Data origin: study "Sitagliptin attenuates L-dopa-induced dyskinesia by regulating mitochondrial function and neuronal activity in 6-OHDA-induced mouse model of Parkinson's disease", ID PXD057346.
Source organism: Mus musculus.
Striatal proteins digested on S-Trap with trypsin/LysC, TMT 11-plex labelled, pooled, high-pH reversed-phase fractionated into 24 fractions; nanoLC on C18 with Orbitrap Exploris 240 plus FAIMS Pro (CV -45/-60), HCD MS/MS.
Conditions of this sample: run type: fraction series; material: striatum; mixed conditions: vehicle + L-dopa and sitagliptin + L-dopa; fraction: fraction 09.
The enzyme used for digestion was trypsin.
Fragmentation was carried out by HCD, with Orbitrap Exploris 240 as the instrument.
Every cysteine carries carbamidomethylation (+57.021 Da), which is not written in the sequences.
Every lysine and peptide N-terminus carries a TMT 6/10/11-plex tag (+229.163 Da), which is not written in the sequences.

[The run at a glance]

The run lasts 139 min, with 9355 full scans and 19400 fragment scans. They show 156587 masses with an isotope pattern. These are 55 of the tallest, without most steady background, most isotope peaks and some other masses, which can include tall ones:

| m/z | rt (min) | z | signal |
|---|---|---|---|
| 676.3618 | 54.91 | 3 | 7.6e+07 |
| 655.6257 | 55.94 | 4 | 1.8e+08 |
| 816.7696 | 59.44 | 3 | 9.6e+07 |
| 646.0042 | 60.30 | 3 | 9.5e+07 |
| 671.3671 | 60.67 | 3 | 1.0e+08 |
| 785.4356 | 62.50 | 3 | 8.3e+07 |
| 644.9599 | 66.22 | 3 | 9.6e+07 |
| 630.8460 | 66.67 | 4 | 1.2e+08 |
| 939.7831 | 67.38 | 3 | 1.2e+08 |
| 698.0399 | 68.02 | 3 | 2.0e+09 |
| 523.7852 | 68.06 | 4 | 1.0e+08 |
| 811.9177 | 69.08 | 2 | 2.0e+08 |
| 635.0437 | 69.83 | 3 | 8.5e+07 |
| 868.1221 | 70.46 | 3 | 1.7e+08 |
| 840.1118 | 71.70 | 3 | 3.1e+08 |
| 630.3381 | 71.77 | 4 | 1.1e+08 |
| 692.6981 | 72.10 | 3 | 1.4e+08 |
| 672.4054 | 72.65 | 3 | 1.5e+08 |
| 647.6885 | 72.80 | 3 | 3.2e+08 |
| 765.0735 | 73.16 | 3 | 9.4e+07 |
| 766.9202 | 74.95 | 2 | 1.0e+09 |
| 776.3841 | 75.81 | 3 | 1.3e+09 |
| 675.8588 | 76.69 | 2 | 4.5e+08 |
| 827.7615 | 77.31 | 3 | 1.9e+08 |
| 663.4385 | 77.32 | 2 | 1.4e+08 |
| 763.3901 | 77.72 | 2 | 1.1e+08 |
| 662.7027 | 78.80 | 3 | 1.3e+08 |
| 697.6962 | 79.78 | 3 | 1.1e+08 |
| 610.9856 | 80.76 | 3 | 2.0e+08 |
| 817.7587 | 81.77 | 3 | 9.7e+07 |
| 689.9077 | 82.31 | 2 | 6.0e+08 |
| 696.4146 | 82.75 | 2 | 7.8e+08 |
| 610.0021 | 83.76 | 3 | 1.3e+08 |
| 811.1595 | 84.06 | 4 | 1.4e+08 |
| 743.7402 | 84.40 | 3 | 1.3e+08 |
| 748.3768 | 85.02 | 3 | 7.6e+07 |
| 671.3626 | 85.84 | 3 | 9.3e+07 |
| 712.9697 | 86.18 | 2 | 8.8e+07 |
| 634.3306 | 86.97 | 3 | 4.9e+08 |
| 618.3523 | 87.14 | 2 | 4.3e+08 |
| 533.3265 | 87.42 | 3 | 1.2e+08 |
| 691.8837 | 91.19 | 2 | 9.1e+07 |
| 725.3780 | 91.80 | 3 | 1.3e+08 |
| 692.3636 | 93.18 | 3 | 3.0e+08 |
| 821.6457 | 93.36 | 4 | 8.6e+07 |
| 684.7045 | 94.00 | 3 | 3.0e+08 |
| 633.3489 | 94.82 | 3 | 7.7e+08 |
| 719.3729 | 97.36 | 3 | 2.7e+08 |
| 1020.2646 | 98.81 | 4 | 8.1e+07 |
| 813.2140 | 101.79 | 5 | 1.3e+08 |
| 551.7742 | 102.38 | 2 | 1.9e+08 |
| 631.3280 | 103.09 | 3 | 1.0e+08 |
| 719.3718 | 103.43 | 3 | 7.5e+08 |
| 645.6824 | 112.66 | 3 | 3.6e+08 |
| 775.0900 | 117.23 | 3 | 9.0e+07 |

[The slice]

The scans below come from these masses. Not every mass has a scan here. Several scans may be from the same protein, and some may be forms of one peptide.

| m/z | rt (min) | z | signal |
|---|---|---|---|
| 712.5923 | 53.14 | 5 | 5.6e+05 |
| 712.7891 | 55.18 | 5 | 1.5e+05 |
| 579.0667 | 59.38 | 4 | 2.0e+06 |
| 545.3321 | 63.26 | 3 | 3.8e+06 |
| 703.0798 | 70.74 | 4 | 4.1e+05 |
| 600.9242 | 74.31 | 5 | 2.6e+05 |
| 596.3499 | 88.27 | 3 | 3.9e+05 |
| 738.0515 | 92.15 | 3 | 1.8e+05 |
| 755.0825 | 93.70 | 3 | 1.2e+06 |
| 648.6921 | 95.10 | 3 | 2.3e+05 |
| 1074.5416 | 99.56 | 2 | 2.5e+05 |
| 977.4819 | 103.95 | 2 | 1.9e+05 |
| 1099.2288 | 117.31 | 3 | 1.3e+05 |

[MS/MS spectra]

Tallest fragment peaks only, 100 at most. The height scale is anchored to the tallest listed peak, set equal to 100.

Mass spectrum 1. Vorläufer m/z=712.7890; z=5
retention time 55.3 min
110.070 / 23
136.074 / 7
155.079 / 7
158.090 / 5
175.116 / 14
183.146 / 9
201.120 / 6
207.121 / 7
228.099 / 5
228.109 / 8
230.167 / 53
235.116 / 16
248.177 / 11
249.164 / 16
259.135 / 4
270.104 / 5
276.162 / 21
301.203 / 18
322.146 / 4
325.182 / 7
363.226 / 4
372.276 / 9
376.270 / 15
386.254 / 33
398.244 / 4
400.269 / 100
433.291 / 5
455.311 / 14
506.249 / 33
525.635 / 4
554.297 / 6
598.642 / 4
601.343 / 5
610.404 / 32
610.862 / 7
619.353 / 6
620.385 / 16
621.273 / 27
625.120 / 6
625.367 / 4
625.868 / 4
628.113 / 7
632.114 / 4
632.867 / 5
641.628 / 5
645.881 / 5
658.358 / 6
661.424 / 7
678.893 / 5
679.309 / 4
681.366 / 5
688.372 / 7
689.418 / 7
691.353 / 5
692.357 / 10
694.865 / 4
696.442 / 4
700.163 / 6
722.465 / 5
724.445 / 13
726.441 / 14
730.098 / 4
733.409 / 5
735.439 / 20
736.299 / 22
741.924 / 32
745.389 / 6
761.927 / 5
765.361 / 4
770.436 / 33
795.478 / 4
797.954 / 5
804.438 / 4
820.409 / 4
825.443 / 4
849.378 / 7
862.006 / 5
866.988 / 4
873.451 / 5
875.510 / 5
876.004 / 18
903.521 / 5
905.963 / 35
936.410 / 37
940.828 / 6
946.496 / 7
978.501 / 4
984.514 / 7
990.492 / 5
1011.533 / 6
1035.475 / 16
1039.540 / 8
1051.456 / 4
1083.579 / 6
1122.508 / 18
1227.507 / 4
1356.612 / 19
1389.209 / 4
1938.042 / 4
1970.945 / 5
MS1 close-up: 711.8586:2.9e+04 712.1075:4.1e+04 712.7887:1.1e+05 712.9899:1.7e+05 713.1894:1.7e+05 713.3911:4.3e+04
Annotation: 110.070 -> immonium H | 155.079 -> int GP | 158.090 -> y1-NH3 | 175.116 -> y1 | 201.120 -> int SL | 207.121 -> int PH-CO | 230.167 -> intact tag | 235.116 -> int PH | 259.135 -> y2-NH3 | 270.104 -> int DGP | 276.162 -> y2 | 301.203 -> b1 | 322.146 -> int PHS | 325.182 -> int PLN | 372.276 -> a2 | 400.269 -> b2 | 455.311 -> int PK | 506.249 -> y4 | 601.343 -> int KQD | 610.404 -> b4 | 620.385 -> b8++ | 621.273 -> y5 | 658.358 -> int KQDG | 688.372 -> int SKQD | 689.418 -> int PKPH | 724.445 -> b5 | 733.409 -> b10-NH3++ | 735.439 -> b15+++ | 736.299 -> y6 | 741.924 -> b10++ | 761.927 -> b11-NH3++ | 770.436 -> b11++ | 795.478 -> b6 | 849.378 -> y7 | 866.988 -> b13-NH3++ | 875.510 -> b13++ | 905.963 -> y14++ | 936.410 -> y8 | 1035.475 -> y9 | 1039.540 -> y17++ | 1122.508 -> y10 | 1356.612 -> y12
Top hit: AVPLNASKQDGPLPKPHSVSLN(+0.98)DTETR
Conf.: almost certain, 99%
Alternative assignments: -
From: Vesicle-associated membrane protein-associated protein A (Vapa, Q9WV55)

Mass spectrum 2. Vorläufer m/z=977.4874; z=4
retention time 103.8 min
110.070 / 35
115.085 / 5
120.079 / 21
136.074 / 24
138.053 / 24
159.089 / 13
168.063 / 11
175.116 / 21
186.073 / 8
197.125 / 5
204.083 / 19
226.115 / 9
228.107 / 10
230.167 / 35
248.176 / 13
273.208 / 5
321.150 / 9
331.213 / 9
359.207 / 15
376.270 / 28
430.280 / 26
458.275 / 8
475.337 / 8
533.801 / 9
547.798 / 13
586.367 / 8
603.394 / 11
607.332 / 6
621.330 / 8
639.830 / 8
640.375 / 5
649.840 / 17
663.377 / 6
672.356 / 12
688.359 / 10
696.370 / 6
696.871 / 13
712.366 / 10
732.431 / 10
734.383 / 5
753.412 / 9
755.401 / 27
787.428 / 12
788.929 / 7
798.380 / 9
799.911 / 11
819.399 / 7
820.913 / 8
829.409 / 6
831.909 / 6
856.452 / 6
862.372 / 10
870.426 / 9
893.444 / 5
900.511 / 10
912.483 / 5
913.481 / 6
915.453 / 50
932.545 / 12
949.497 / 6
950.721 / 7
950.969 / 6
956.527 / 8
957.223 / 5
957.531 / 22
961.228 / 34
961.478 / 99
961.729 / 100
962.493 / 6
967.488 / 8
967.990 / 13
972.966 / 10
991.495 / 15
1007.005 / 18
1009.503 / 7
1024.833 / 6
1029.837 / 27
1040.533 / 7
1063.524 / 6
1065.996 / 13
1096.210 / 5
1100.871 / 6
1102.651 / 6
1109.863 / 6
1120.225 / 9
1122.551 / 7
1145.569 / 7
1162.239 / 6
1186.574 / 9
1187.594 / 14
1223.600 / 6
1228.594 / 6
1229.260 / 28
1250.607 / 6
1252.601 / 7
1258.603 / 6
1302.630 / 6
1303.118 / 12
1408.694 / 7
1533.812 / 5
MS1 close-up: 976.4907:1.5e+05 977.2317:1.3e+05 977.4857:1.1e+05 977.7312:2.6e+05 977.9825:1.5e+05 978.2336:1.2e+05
Annotation: -
Top hit: no reliable match

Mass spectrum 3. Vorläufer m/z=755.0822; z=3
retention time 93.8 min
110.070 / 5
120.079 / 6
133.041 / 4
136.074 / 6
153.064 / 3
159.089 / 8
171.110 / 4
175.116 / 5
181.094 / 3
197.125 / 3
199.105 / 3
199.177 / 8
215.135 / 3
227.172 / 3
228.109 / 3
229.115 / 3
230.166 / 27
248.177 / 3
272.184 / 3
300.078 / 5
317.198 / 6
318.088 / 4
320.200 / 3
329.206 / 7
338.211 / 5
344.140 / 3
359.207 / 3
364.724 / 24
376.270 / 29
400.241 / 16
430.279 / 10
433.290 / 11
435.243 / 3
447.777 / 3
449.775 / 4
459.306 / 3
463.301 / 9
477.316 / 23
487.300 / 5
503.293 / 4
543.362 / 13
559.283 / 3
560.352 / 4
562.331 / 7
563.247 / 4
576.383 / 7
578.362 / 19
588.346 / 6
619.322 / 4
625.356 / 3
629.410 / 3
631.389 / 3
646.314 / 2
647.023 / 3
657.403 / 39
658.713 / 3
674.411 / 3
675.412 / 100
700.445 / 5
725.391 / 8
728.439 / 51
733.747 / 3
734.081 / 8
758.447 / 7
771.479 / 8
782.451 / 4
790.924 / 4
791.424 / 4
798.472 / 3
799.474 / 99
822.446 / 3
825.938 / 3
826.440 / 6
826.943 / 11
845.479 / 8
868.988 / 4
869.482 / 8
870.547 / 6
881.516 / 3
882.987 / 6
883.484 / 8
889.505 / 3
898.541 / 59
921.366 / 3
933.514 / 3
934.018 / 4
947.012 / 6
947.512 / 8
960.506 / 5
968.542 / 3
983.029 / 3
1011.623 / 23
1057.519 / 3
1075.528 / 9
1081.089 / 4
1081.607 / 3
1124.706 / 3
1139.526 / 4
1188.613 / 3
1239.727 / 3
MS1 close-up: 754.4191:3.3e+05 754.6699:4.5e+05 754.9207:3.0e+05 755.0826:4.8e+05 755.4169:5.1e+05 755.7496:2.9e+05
Annotation: 171.110 -> int AV | 181.094 -> int PT-H2O | 199.105 -> int PT | 199.177 -> int IL-CO | 227.172 -> int IL | 229.115 -> int ID | 230.166 -> intact tag | 300.078 -> int DDS-H2O | 317.198 -> b1 | 318.088 -> int DDS | 329.206 -> y4-H2O++ | 338.211 -> y4++ | 344.140 -> int IDD | 376.270 -> y1 | 430.279 -> b2 | 459.306 -> y2-H2O | 477.316 -> y2 | 543.362 -> b3 | 560.352 -> y3-H2O | 578.362 -> y3 | 629.410 -> a4 | 657.403 -> b4 | 675.412 -> y4 | 700.445 -> a5 | 728.439 -> b5 | 733.747 -> precursor-CH4SO+++ | 734.081 -> precursor-CH4SO+++ isotope | 758.447 -> y5-CH4SO | 771.479 -> a6 | 782.451 -> b6-NH3 | 799.474 -> b6 | 822.446 -> y5 | 845.479 -> y6-CH4SO | 870.547 -> a7 | 881.516 -> b7-NH3 | 898.541 -> b7 | 960.506 -> y7-CH4SO | 1011.623 -> b8 | 1075.528 -> y8-CH4SO | 1124.706 -> b9 | 1139.526 -> y8 | 1188.613 -> y9-CH4SO | 1239.727 -> b10
Top hit: SILNAAVLIDDSM(+15.99)PTTK
Conf.: almost certain, 99%
Alternative assignments: -
From: UBX domain-containing protein 2B (Ubxn2b, Q0KL01)

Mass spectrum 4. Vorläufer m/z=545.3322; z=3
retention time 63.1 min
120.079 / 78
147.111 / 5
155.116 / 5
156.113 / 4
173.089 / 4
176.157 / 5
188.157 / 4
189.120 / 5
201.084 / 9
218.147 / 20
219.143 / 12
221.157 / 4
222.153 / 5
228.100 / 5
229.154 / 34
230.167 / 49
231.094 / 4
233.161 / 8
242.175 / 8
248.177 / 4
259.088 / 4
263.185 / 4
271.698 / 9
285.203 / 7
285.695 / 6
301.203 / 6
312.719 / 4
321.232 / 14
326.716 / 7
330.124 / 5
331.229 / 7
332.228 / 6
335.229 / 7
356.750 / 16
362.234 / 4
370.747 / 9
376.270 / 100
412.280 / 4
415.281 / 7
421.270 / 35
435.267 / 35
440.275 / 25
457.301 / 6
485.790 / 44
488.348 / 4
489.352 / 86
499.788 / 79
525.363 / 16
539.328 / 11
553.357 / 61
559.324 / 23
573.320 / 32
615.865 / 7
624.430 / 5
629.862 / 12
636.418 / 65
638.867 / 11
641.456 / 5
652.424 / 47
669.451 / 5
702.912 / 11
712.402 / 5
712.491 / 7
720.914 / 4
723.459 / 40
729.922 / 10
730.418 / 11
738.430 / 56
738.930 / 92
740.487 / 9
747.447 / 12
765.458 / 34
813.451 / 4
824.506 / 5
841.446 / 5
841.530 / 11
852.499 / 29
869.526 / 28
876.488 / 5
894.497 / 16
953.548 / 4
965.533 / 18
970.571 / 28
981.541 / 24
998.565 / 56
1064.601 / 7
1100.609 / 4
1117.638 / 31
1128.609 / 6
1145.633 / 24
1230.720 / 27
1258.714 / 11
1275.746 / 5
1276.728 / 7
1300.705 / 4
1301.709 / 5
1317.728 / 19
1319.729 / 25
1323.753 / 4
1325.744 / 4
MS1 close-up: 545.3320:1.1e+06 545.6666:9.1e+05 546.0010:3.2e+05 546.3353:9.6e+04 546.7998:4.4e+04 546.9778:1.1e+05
Annotation: 120.079 -> immonium F | 173.089 -> int AE-CO | 201.084 -> int AE | 229.154 -> b2++ | 230.167 -> intact tag | 231.094 -> int EE-CO | 259.088 -> int EE | 285.695 -> b3++ | 301.203 -> b1 | 326.716 -> b4-NH3++ | 330.124 -> int AEE | 335.229 -> b4++ | 362.234 -> b5-NH3++ | 370.747 -> b5++ | 376.270 -> y1 | 435.267 -> b6++ | 440.275 -> b2-NH3 | 457.301 -> b2 | 489.352 -> y2 | 499.788 -> b7++ | 539.328 -> precursor-H2O+++ | 553.357 -> b3-NH3 | 573.320 -> b8++ | 629.862 -> b9++ | 636.418 -> y3 | 641.456 -> a4 | 652.424 -> b4-NH3 | 669.451 -> b4 | 712.491 -> a5 | 723.459 -> b5-NH3 | 740.487 -> b5 | 747.447 -> y4-H2O | 765.458 -> y4 | 841.530 -> a6 | 852.499 -> b6-NH3 | 869.526 -> b6 | 876.488 -> y5-H2O | 894.497 -> y5 | 965.533 -> y6 | 970.571 -> a7 | 981.541 -> b7-NH3 | 998.565 -> b7 | 1064.601 -> y7 | 1117.638 -> a8 | 1128.609 -> b8-NH3 | 1145.633 -> b8 | 1230.720 -> a9 | 1258.714 -> b9
Top hit: ARIVAEEFLK
Conf.: almost certain, 99%
Alternative assignments: -
From: Actin-related protein 2/3 complex subunit 4 (Arpc4, P59999)

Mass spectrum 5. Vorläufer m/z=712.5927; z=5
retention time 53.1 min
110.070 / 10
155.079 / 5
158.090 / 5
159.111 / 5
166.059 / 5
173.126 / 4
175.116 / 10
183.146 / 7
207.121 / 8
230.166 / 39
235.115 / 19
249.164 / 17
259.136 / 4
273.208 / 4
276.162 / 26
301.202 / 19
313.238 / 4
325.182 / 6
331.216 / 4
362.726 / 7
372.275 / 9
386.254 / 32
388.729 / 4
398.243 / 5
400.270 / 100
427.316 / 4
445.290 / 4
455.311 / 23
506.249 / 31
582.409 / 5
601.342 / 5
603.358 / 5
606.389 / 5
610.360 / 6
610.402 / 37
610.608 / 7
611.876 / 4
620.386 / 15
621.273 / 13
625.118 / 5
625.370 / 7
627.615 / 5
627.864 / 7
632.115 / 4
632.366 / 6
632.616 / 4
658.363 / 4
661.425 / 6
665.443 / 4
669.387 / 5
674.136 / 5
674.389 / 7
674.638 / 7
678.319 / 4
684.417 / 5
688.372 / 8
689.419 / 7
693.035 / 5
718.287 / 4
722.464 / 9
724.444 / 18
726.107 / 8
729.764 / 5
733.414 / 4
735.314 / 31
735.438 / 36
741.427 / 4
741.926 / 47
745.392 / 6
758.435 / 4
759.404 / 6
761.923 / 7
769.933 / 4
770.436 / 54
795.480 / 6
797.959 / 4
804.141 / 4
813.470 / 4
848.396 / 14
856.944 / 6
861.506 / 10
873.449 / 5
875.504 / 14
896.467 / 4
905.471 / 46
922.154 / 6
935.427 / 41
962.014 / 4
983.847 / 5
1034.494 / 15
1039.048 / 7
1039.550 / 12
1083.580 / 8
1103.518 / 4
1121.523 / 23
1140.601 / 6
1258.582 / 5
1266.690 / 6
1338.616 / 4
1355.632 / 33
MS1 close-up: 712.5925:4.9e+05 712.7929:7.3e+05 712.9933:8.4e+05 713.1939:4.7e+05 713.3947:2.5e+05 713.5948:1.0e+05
Compared with scan 1, the neutral mass is about 0.98 Da lighter. Shared peaks include scan 1's b10++, b11++, b13++, b15+++, y1, y2, y4 and y5. Shifted by that mass: that scan's y6 to 735.314, y7 to 848.396, y8 to 935.427, y9 to 1034.494, y10 to 1121.523.
Annotation: 110.070 -> immonium H | 155.079 -> int GP | 158.090 -> y1-NH3 | 175.116 -> y1 | 207.121 -> int PH-CO | 230.166 -> intact tag | 235.115 -> int PH | 259.136 -> y2-NH3 | 273.208 -> a1 | 276.162 -> y2 | 301.202 -> b1 | 325.182 -> int PLN | 372.275 -> a2 | 400.270 -> b2 | 427.316 -> int PK-CO | 445.290 -> int SK | 455.311 -> int PK | 506.249 -> y4 | 582.409 -> a4 | 601.342 -> int KQD | 610.402 -> b4 | 611.876 -> b8-NH3++ | 620.386 -> b8++ | 621.273 -> y5 | 658.363 -> int KQDG | 665.443 -> int PLPK | 678.319 -> y12++ | 684.417 -> b9++ | 688.372 -> int SKQD | 689.419 -> int PKPH | 693.035 -> y17+++ | 718.287 -> y6-NH3 | 724.444 -> b5 | 733.414 -> b10-NH3++ | 735.314 -> y6 | 735.438 -> b15+++ | 741.926 -> b10++ | 761.923 -> b11-NH3++ | 770.436 -> b11++ | 795.480 -> b6 | 813.470 -> b17+++ | 848.396 -> y7 | 856.944 -> y13++ | 875.504 -> b13++ | 896.467 -> y14-H2O++ | 905.471 -> y14++ | 922.154 -> y21+++ | 935.427 -> y8 | 962.014 -> y15++ | 983.847 -> y23+++ | 1034.494 -> y9 | 1039.048 -> y17++ | 1039.550 -> y17++ isotope | 1103.518 -> y10-H2O | 1121.523 -> y10 | 1258.582 -> y11 | 1338.616 -> y12-NH3 | 1355.632 -> y12
Top hit: AVPLNASKQDGPLPKPHSVSLNDTETR
Conf.: almost certain, 99%
Alternative assignments: -
From: Vesicle-associated membrane protein-associated protein A (Vapa, Q9WV55)

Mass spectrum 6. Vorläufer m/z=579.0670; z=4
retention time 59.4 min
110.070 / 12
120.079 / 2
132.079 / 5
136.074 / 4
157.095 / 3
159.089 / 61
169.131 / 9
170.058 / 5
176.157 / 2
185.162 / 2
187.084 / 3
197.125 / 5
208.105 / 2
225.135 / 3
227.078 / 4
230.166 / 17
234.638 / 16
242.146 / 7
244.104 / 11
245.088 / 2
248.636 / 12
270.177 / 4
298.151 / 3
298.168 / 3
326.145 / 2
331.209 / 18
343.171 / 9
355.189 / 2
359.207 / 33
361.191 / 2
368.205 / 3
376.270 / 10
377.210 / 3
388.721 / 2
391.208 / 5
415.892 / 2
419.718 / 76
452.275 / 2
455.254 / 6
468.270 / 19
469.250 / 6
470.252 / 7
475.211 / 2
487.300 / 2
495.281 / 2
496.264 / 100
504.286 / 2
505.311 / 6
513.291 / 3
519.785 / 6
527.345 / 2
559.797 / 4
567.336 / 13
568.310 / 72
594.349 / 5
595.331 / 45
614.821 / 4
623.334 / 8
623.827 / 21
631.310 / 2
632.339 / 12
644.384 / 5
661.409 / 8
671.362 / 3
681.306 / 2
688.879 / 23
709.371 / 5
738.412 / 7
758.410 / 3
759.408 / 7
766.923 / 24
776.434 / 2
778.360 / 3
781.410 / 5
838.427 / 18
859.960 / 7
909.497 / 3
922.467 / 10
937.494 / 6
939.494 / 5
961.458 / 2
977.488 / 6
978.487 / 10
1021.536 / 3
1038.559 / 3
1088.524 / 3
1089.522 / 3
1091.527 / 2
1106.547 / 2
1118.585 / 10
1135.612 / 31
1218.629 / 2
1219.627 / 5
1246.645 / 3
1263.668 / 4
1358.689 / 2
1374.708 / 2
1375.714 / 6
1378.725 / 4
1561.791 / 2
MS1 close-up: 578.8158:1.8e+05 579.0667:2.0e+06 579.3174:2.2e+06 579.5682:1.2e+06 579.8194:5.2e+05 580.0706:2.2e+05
Annotation: 110.070 -> immonium H | 136.074 -> immonium Y | 157.095 -> int GV | 159.089 -> immonium W | 169.131 -> int PV-CO | 197.125 -> int PV | 230.166 -> intact tag | 242.146 -> int LQ | 244.104 -> int WG | 248.636 -> b2++ | 270.177 -> int GVL | 298.168 -> b3++ | 331.209 -> y3++ | 343.171 -> int VWG | 359.207 -> b1 | 376.270 -> y1 | 388.721 -> y4++ | 391.208 -> b4++ | 419.718 -> b5++ | 455.254 -> y13++++ | 468.270 -> a2 | 469.250 -> b6++ | 470.252 -> y5++ | 475.211 -> int PVYD | 487.300 -> y2-H2O | 496.264 -> b2 | 505.311 -> y2 | 519.785 -> y6++ | 559.797 -> y7-NH3++ | 567.336 -> a3 | 568.310 -> y7++ | 595.331 -> b3 | 623.334 -> y8-H2O++ | 623.827 -> y8-NH3++ | 631.310 -> int PVYDR | 632.339 -> y8++ | 644.384 -> y3-NH3 | 661.409 -> y3 | 688.879 -> y9++ | 738.412 -> y10++ | 758.410 -> y11-NH3++ | 759.408 -> y4-NH3 | 766.923 -> y11++ | 776.434 -> y4 | 781.410 -> b4 | 838.427 -> b5 | 859.960 -> y12++ | 909.497 -> y13++ | 922.467 -> y5-NH3 | 937.494 -> b6 | 939.494 -> y5 | 1021.536 -> y6-NH3 | 1038.559 -> y6 | 1118.585 -> y7-NH3 | 1135.612 -> y7 | 1246.645 -> y8-NH3 | 1263.668 -> y8
Top hit: EHVWGVLQPVYDREK
Conf.: almost certain, 99%
Alternative assignments: -
From: Mitochondrial coenzyme A diphosphatase NUDT8 (Nudt8, Q9CR24)

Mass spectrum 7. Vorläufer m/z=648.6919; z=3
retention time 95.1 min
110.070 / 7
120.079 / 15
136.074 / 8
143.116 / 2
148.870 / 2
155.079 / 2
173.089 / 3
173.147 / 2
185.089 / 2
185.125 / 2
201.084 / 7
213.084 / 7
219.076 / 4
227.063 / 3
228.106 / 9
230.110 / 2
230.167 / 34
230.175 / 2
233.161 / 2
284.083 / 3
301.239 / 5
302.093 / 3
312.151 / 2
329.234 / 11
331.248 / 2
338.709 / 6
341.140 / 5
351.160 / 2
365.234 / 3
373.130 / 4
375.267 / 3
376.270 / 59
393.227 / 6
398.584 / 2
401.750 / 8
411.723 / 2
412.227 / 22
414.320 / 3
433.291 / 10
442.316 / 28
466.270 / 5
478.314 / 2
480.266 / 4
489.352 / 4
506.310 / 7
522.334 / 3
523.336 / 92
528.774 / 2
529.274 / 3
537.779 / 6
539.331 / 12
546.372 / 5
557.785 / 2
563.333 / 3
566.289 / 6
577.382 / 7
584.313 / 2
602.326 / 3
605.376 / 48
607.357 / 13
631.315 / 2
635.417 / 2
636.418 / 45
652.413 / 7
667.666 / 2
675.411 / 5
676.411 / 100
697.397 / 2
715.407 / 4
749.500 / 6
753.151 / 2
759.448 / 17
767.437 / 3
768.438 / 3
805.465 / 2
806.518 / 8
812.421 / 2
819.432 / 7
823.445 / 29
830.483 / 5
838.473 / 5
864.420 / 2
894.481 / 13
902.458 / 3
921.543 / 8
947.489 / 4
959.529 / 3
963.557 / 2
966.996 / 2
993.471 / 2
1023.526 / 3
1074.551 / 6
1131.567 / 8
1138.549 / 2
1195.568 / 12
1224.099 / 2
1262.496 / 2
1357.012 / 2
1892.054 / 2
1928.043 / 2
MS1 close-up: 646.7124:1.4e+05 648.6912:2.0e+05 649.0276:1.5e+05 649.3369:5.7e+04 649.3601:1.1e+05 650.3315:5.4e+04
Annotation: 120.079 -> immonium F | 136.074 -> immonium Y | 173.089 -> int AE-CO | 201.084 -> int AE | 219.076 -> int AM(+15.99) | 230.167 -> intact tag | 284.083 -> int EDG-H2O | 301.239 -> a1 | 302.093 -> int EDG | 329.234 -> b1 | 373.130 -> int AEDG | 376.270 -> y1 | 414.320 -> a2 | 442.316 -> b2 | 506.310 -> y2-NH3 | 523.336 -> y2 | 577.382 -> a3 | 605.376 -> b3 | 636.418 -> y3 | 676.411 -> b4 | 749.500 -> y4 | 759.448 -> b5-CH4SO | 806.518 -> y5 | 823.445 -> b5 | 830.483 -> b6-CH4SO | 894.481 -> b6 | 921.543 -> y6 | 959.529 -> b7-CH4SO | 1023.526 -> b7 | 1074.551 -> b8-CH4SO | 1131.567 -> b9-CH4SO | 1138.549 -> b8 | 1195.568 -> b9
Top hit: VIYAM(+15.99)AEDGLLFK
Conf.: almost certain, 99%
Alternative assignments: -
From: High affinity cationic amino acid transporter 1 (Slc7a1, Q09143) (or a close relative)

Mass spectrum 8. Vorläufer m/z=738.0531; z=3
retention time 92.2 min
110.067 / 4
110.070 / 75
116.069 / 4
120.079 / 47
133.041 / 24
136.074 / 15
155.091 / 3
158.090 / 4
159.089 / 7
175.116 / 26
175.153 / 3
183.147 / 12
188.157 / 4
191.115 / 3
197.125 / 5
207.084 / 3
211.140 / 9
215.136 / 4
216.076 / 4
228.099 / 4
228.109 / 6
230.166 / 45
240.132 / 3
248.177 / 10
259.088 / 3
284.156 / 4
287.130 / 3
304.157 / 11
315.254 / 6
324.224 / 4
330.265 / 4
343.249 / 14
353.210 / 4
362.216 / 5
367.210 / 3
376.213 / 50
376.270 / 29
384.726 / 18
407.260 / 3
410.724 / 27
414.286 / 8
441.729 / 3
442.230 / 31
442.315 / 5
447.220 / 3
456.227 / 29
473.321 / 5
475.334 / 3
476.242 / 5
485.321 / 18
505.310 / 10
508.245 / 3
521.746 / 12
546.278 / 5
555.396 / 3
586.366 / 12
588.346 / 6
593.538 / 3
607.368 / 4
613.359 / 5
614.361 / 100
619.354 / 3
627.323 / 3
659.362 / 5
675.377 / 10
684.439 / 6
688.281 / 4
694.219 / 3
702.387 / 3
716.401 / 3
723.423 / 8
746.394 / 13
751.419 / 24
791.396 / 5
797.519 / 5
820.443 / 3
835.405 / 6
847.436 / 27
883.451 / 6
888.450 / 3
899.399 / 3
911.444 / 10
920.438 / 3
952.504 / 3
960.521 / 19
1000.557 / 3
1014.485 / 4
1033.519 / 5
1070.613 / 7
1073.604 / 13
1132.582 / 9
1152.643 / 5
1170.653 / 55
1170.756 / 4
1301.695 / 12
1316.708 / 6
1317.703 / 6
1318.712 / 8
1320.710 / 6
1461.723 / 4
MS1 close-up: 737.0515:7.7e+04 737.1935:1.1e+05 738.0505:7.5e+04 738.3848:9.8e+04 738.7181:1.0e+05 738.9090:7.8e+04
Annotation: 110.070 -> immonium H | 133.041 -> immonium C(cam) | 158.090 -> y1-NH3 | 175.116 -> y1 | 183.147 -> int PL-CO | 197.125 -> int LT-H2O | 211.140 -> int PL | 215.136 -> int LT | 230.166 -> intact tag | 259.088 -> int EE | 287.130 -> y2-NH3 | 304.157 -> y2 | 315.254 -> a1 | 324.224 -> int PLL | 343.249 -> b1 | 367.210 -> b5-H2O++ | 376.213 -> b5++ | 414.286 -> b2 | 447.220 -> b6-H2O++ | 456.227 -> b6++ | 485.321 -> b3 | 521.746 -> b7++ | 546.278 -> y4 | 586.366 -> a4 | 614.361 -> b4 | 659.362 -> y5 | 723.423 -> a5 | 746.394 -> y6 | 751.419 -> b5 | 847.436 -> y7 | 883.451 -> a6 | 911.444 -> b6 | 960.521 -> y8 | 1073.604 -> y9 | 1152.643 -> y10-H2O | 1170.653 -> y10 | 1301.695 -> y11 | 1461.723 -> y12
Top hit: IAAEHCMPLLTSLLEER
Conf.: almost certain, 99%
Alternative assignments: -
From: Exportin-4 (Xpo4, Q9ESJ0)

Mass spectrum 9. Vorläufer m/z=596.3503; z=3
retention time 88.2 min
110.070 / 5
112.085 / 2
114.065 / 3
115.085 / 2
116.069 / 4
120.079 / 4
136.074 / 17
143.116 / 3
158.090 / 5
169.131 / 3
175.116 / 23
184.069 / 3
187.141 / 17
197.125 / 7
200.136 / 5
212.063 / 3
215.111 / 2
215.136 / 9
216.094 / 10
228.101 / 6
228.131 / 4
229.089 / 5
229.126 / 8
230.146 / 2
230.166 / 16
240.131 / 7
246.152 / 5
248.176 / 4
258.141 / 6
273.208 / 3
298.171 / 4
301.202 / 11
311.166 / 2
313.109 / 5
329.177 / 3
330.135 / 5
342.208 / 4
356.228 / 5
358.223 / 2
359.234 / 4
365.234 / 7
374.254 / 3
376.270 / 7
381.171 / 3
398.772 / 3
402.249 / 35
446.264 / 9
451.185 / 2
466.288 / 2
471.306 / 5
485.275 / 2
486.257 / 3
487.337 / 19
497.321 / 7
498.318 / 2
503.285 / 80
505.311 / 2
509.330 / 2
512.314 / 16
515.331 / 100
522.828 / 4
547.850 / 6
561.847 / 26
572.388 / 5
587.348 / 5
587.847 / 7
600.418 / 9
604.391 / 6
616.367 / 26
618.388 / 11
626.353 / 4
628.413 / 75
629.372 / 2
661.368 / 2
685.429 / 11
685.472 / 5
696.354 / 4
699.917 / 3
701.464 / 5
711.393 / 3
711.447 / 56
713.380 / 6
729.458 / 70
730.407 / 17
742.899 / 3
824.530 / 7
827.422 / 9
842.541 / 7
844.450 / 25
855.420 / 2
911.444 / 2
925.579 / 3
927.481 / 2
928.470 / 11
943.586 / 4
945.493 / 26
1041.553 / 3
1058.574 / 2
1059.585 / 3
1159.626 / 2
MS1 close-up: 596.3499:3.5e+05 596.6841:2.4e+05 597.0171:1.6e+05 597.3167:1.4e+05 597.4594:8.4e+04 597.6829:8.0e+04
Annotation: 112.085 -> immonium R-NH3 | 158.090 -> y1-NH3 | 175.116 -> y1 | 187.141 -> int TL-CO | 197.125 -> int TL-H2O | 200.136 -> int NI-CO | 215.136 -> int TL | 216.094 -> int TN | 228.131 -> int NI | 229.089 -> int NN | 229.126 -> y2-NH3 | 230.166 -> intact tag | 240.131 -> int IGS-H2O | 246.152 -> y2 | 258.141 -> int IGS | 273.208 -> a1 | 301.202 -> b1 | 311.166 -> int ITN-H2O | 329.177 -> int ITN | 330.135 -> int TNN | 342.208 -> y3-NH3 | 359.234 -> y3 | 374.254 -> a2 | 402.249 -> b2 | 446.264 -> y4 | 485.275 -> y5-H2O | 486.257 -> y5-NH3 | 487.337 -> a3 | 497.321 -> b3-H2O | 503.285 -> y5 | 515.331 -> b3 | 600.418 -> a4 | 616.367 -> y6 | 628.413 -> b4 | 701.464 -> a5 | 711.447 -> b5-H2O | 713.380 -> y7-NH3 | 729.458 -> b5 | 730.407 -> y7 | 824.530 -> b6-H2O | 827.422 -> y8-NH3 | 842.541 -> b6 | 844.450 -> y8 | 925.579 -> b7-H2O | 927.481 -> y9-H2O | 928.470 -> y9-NH3 | 943.586 -> b7 | 945.493 -> y9 | 1041.553 -> y10-NH3 | 1058.574 -> y10 | 1059.585 -> y10 isotope | 1159.626 -> y11
Top hit: ATLITITNNIGSIAR
Conf.: almost certain, 99%
Alternative assignments: -
From: Pantothenate kinase 2, mitochondrial (Pank2, Q7M753)

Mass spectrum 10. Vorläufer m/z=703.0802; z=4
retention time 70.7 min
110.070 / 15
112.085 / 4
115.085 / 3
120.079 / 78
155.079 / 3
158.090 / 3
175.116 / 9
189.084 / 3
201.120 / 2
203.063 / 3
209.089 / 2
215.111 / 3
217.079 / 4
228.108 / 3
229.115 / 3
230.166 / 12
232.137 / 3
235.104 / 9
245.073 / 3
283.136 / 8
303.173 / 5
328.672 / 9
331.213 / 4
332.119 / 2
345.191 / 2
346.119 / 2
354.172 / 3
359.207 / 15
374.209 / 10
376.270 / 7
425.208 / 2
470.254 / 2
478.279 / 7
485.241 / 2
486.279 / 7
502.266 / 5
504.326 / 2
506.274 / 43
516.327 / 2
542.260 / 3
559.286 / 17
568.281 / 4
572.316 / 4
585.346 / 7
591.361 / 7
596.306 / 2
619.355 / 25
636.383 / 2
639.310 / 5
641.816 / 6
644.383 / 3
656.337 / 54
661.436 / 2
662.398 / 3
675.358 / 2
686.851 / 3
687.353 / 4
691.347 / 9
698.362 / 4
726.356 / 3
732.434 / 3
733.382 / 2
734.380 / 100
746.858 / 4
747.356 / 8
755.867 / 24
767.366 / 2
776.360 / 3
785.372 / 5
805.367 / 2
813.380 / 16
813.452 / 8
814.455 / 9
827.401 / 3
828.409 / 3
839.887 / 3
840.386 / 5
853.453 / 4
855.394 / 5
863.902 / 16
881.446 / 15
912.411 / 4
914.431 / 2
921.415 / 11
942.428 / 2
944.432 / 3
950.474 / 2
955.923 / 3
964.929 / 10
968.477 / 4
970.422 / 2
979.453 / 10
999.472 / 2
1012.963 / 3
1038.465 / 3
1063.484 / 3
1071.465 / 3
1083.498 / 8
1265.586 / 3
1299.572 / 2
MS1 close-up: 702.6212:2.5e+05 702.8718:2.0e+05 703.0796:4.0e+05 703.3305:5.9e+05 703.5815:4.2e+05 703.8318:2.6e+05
Annotation: 110.070 -> immonium H | 112.085 -> immonium R-NH3 | 120.079 -> immonium F | 155.079 -> int PG | 158.090 -> y1-NH3 | 175.116 -> y1 | 189.084 -> int DT-CO | 201.120 -> int ID-CO | 203.063 -> int SD | 215.111 -> y2-NH3 | 217.079 -> int DT | 229.115 -> int ID | 230.166 -> intact tag | 232.137 -> y2 | 235.104 -> int FS | 245.073 -> int DE | 283.136 -> int PGQ | 303.173 -> y3 | 328.672 -> y7++ | 331.213 -> a1 | 346.119 -> int TDE | 354.172 -> int PGQA | 359.207 -> b1 | 374.209 -> y4 | 425.208 -> int PGQAA | 478.279 -> a2 | 485.241 -> y5-NH3 | 502.266 -> y5 | 506.274 -> b2 | 542.260 -> y6-NH3 | 559.286 -> y6 | 568.281 -> y11++ | 591.361 -> a3 | 619.355 -> b3 | 639.310 -> y7-NH3 | 641.816 -> y12++ | 656.337 -> y7 | 691.347 -> y13++ | 734.380 -> b4 | 746.858 -> y14-H2O++ | 747.356 -> y14-NH3++ | 755.867 -> y14++ | 767.366 -> y8-H2O | 785.372 -> y8 | 813.380 -> y15++ | 853.453 -> a5 | 855.394 -> y16-NH3++ | 863.902 -> y16++ | 881.446 -> b5 | 912.411 -> y17-H2O++ | 921.415 -> y17++ | 944.432 -> b14++ | 950.474 -> b6-H2O | 955.923 -> y18-H2O++ | 964.929 -> y18++ | 968.477 -> b6 | 979.453 -> y10 | 1012.963 -> b15++ | 1038.465 -> y19++ | 1083.498 -> b7 | 1265.586 -> y12-NH3 | 1299.572 -> b9
Top hit: EFIDFSDTDEVFRGHEPGQAAGR
Conf.: almost certain, 99%
Alternative assignments: -
From: Exportin-4 (Xpo4, Q9ESJ0)

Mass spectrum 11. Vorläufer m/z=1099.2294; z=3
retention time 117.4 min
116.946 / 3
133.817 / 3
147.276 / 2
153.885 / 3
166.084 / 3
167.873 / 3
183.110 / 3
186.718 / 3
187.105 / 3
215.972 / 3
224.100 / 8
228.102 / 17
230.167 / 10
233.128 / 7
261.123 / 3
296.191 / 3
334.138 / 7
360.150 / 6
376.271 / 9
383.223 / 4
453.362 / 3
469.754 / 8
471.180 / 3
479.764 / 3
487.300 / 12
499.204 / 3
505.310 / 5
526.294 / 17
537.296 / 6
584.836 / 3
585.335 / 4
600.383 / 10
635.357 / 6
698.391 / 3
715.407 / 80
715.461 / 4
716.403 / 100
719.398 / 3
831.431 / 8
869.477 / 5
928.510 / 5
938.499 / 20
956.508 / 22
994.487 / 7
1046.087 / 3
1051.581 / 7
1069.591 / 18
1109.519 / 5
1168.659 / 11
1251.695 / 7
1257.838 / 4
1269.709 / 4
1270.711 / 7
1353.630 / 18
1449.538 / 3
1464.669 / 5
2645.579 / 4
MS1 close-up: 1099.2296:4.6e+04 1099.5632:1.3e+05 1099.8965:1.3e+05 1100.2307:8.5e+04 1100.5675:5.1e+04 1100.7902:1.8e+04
Annotation: 187.105 -> int VS | 230.167 -> intact tag | 233.128 -> int M(+15.99)L-CO | 261.123 -> int M(+15.99)L | 334.138 -> int SVM(+15.99) | 360.150 -> int PFD | 376.271 -> y1 | 487.300 -> b3 | 505.310 -> y2 | 600.383 -> b4 | 698.391 -> y4-H2O | 715.407 -> b5 | 716.403 -> y4 | 831.431 -> y5 | 869.477 -> b7 | 928.510 -> a8 | 938.499 -> b8-H2O | 956.508 -> b8 | 994.487 -> y6 | 1051.581 -> b9-H2O | 1069.591 -> b9 | 1109.519 -> y7 | 1168.659 -> b10 | 1251.695 -> b11-H2O | 1269.709 -> b11 | 1353.630 -> y9 | 1464.669 -> y10-NH3
Top hit: SGIIDPGSIVTVSVM(+15.99)LQPFDYDPNEK
Conf.: almost certain, 99%
Alternative assignments: -
From: Vesicle-associated membrane protein-associated protein A (Vapa, Q9WV55)

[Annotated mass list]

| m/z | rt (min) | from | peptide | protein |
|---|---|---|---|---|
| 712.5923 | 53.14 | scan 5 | AVPLNASKQDGPLPKPHSVSLNDTETR | Vapa |
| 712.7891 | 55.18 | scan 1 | AVPLNASKQDGPLPKPHSVSLN(+0.98)DTETR | Vapa |
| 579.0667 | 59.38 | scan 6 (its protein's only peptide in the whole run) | EHVWGVLQPVYDREK | Nudt8 (rests on one peptide) |
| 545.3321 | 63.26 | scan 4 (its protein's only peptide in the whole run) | ARIVAEEFLK | Arpc4 (rests on one peptide) |
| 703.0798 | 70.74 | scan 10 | EFIDFSDTDEVFRGHEPGQAAGR | Xpo4 |
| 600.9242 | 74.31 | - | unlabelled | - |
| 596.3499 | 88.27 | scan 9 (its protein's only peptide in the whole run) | ATLITITNNIGSIAR | Pank2 (rests on one peptide) |
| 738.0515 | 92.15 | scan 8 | IAAEHCMPLLTSLLEER | Xpo4 |
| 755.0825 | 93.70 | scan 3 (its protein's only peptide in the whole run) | SILNAAVLIDDSM(+15.99)PTTK | Ubxn2b (rests on one peptide) |
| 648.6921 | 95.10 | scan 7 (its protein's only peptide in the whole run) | VIYAM(+15.99)AEDGLLFK | Slc7a1 (or a close relative) (rests on one peptide) |
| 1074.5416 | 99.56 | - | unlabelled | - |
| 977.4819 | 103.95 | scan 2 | unlabelled | - |
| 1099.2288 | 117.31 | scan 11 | SGIIDPGSIVTVSVM(+15.99)LQPFDYDPNEK | Vapa |

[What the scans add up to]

- Scans 1, 5 and 11: 2 peptides of Vesicle-associated membrane protein-associated protein A (Vapa, Q9WV55). These scans cover residues 65-90 and 147-173 of its 249 residues.
- Scans 8 and 10: 2 peptides of Exportin-4 (Xpo4, Q9ESJ0). These scans cover residues 487-503 and 925-947 of its 1151 residues.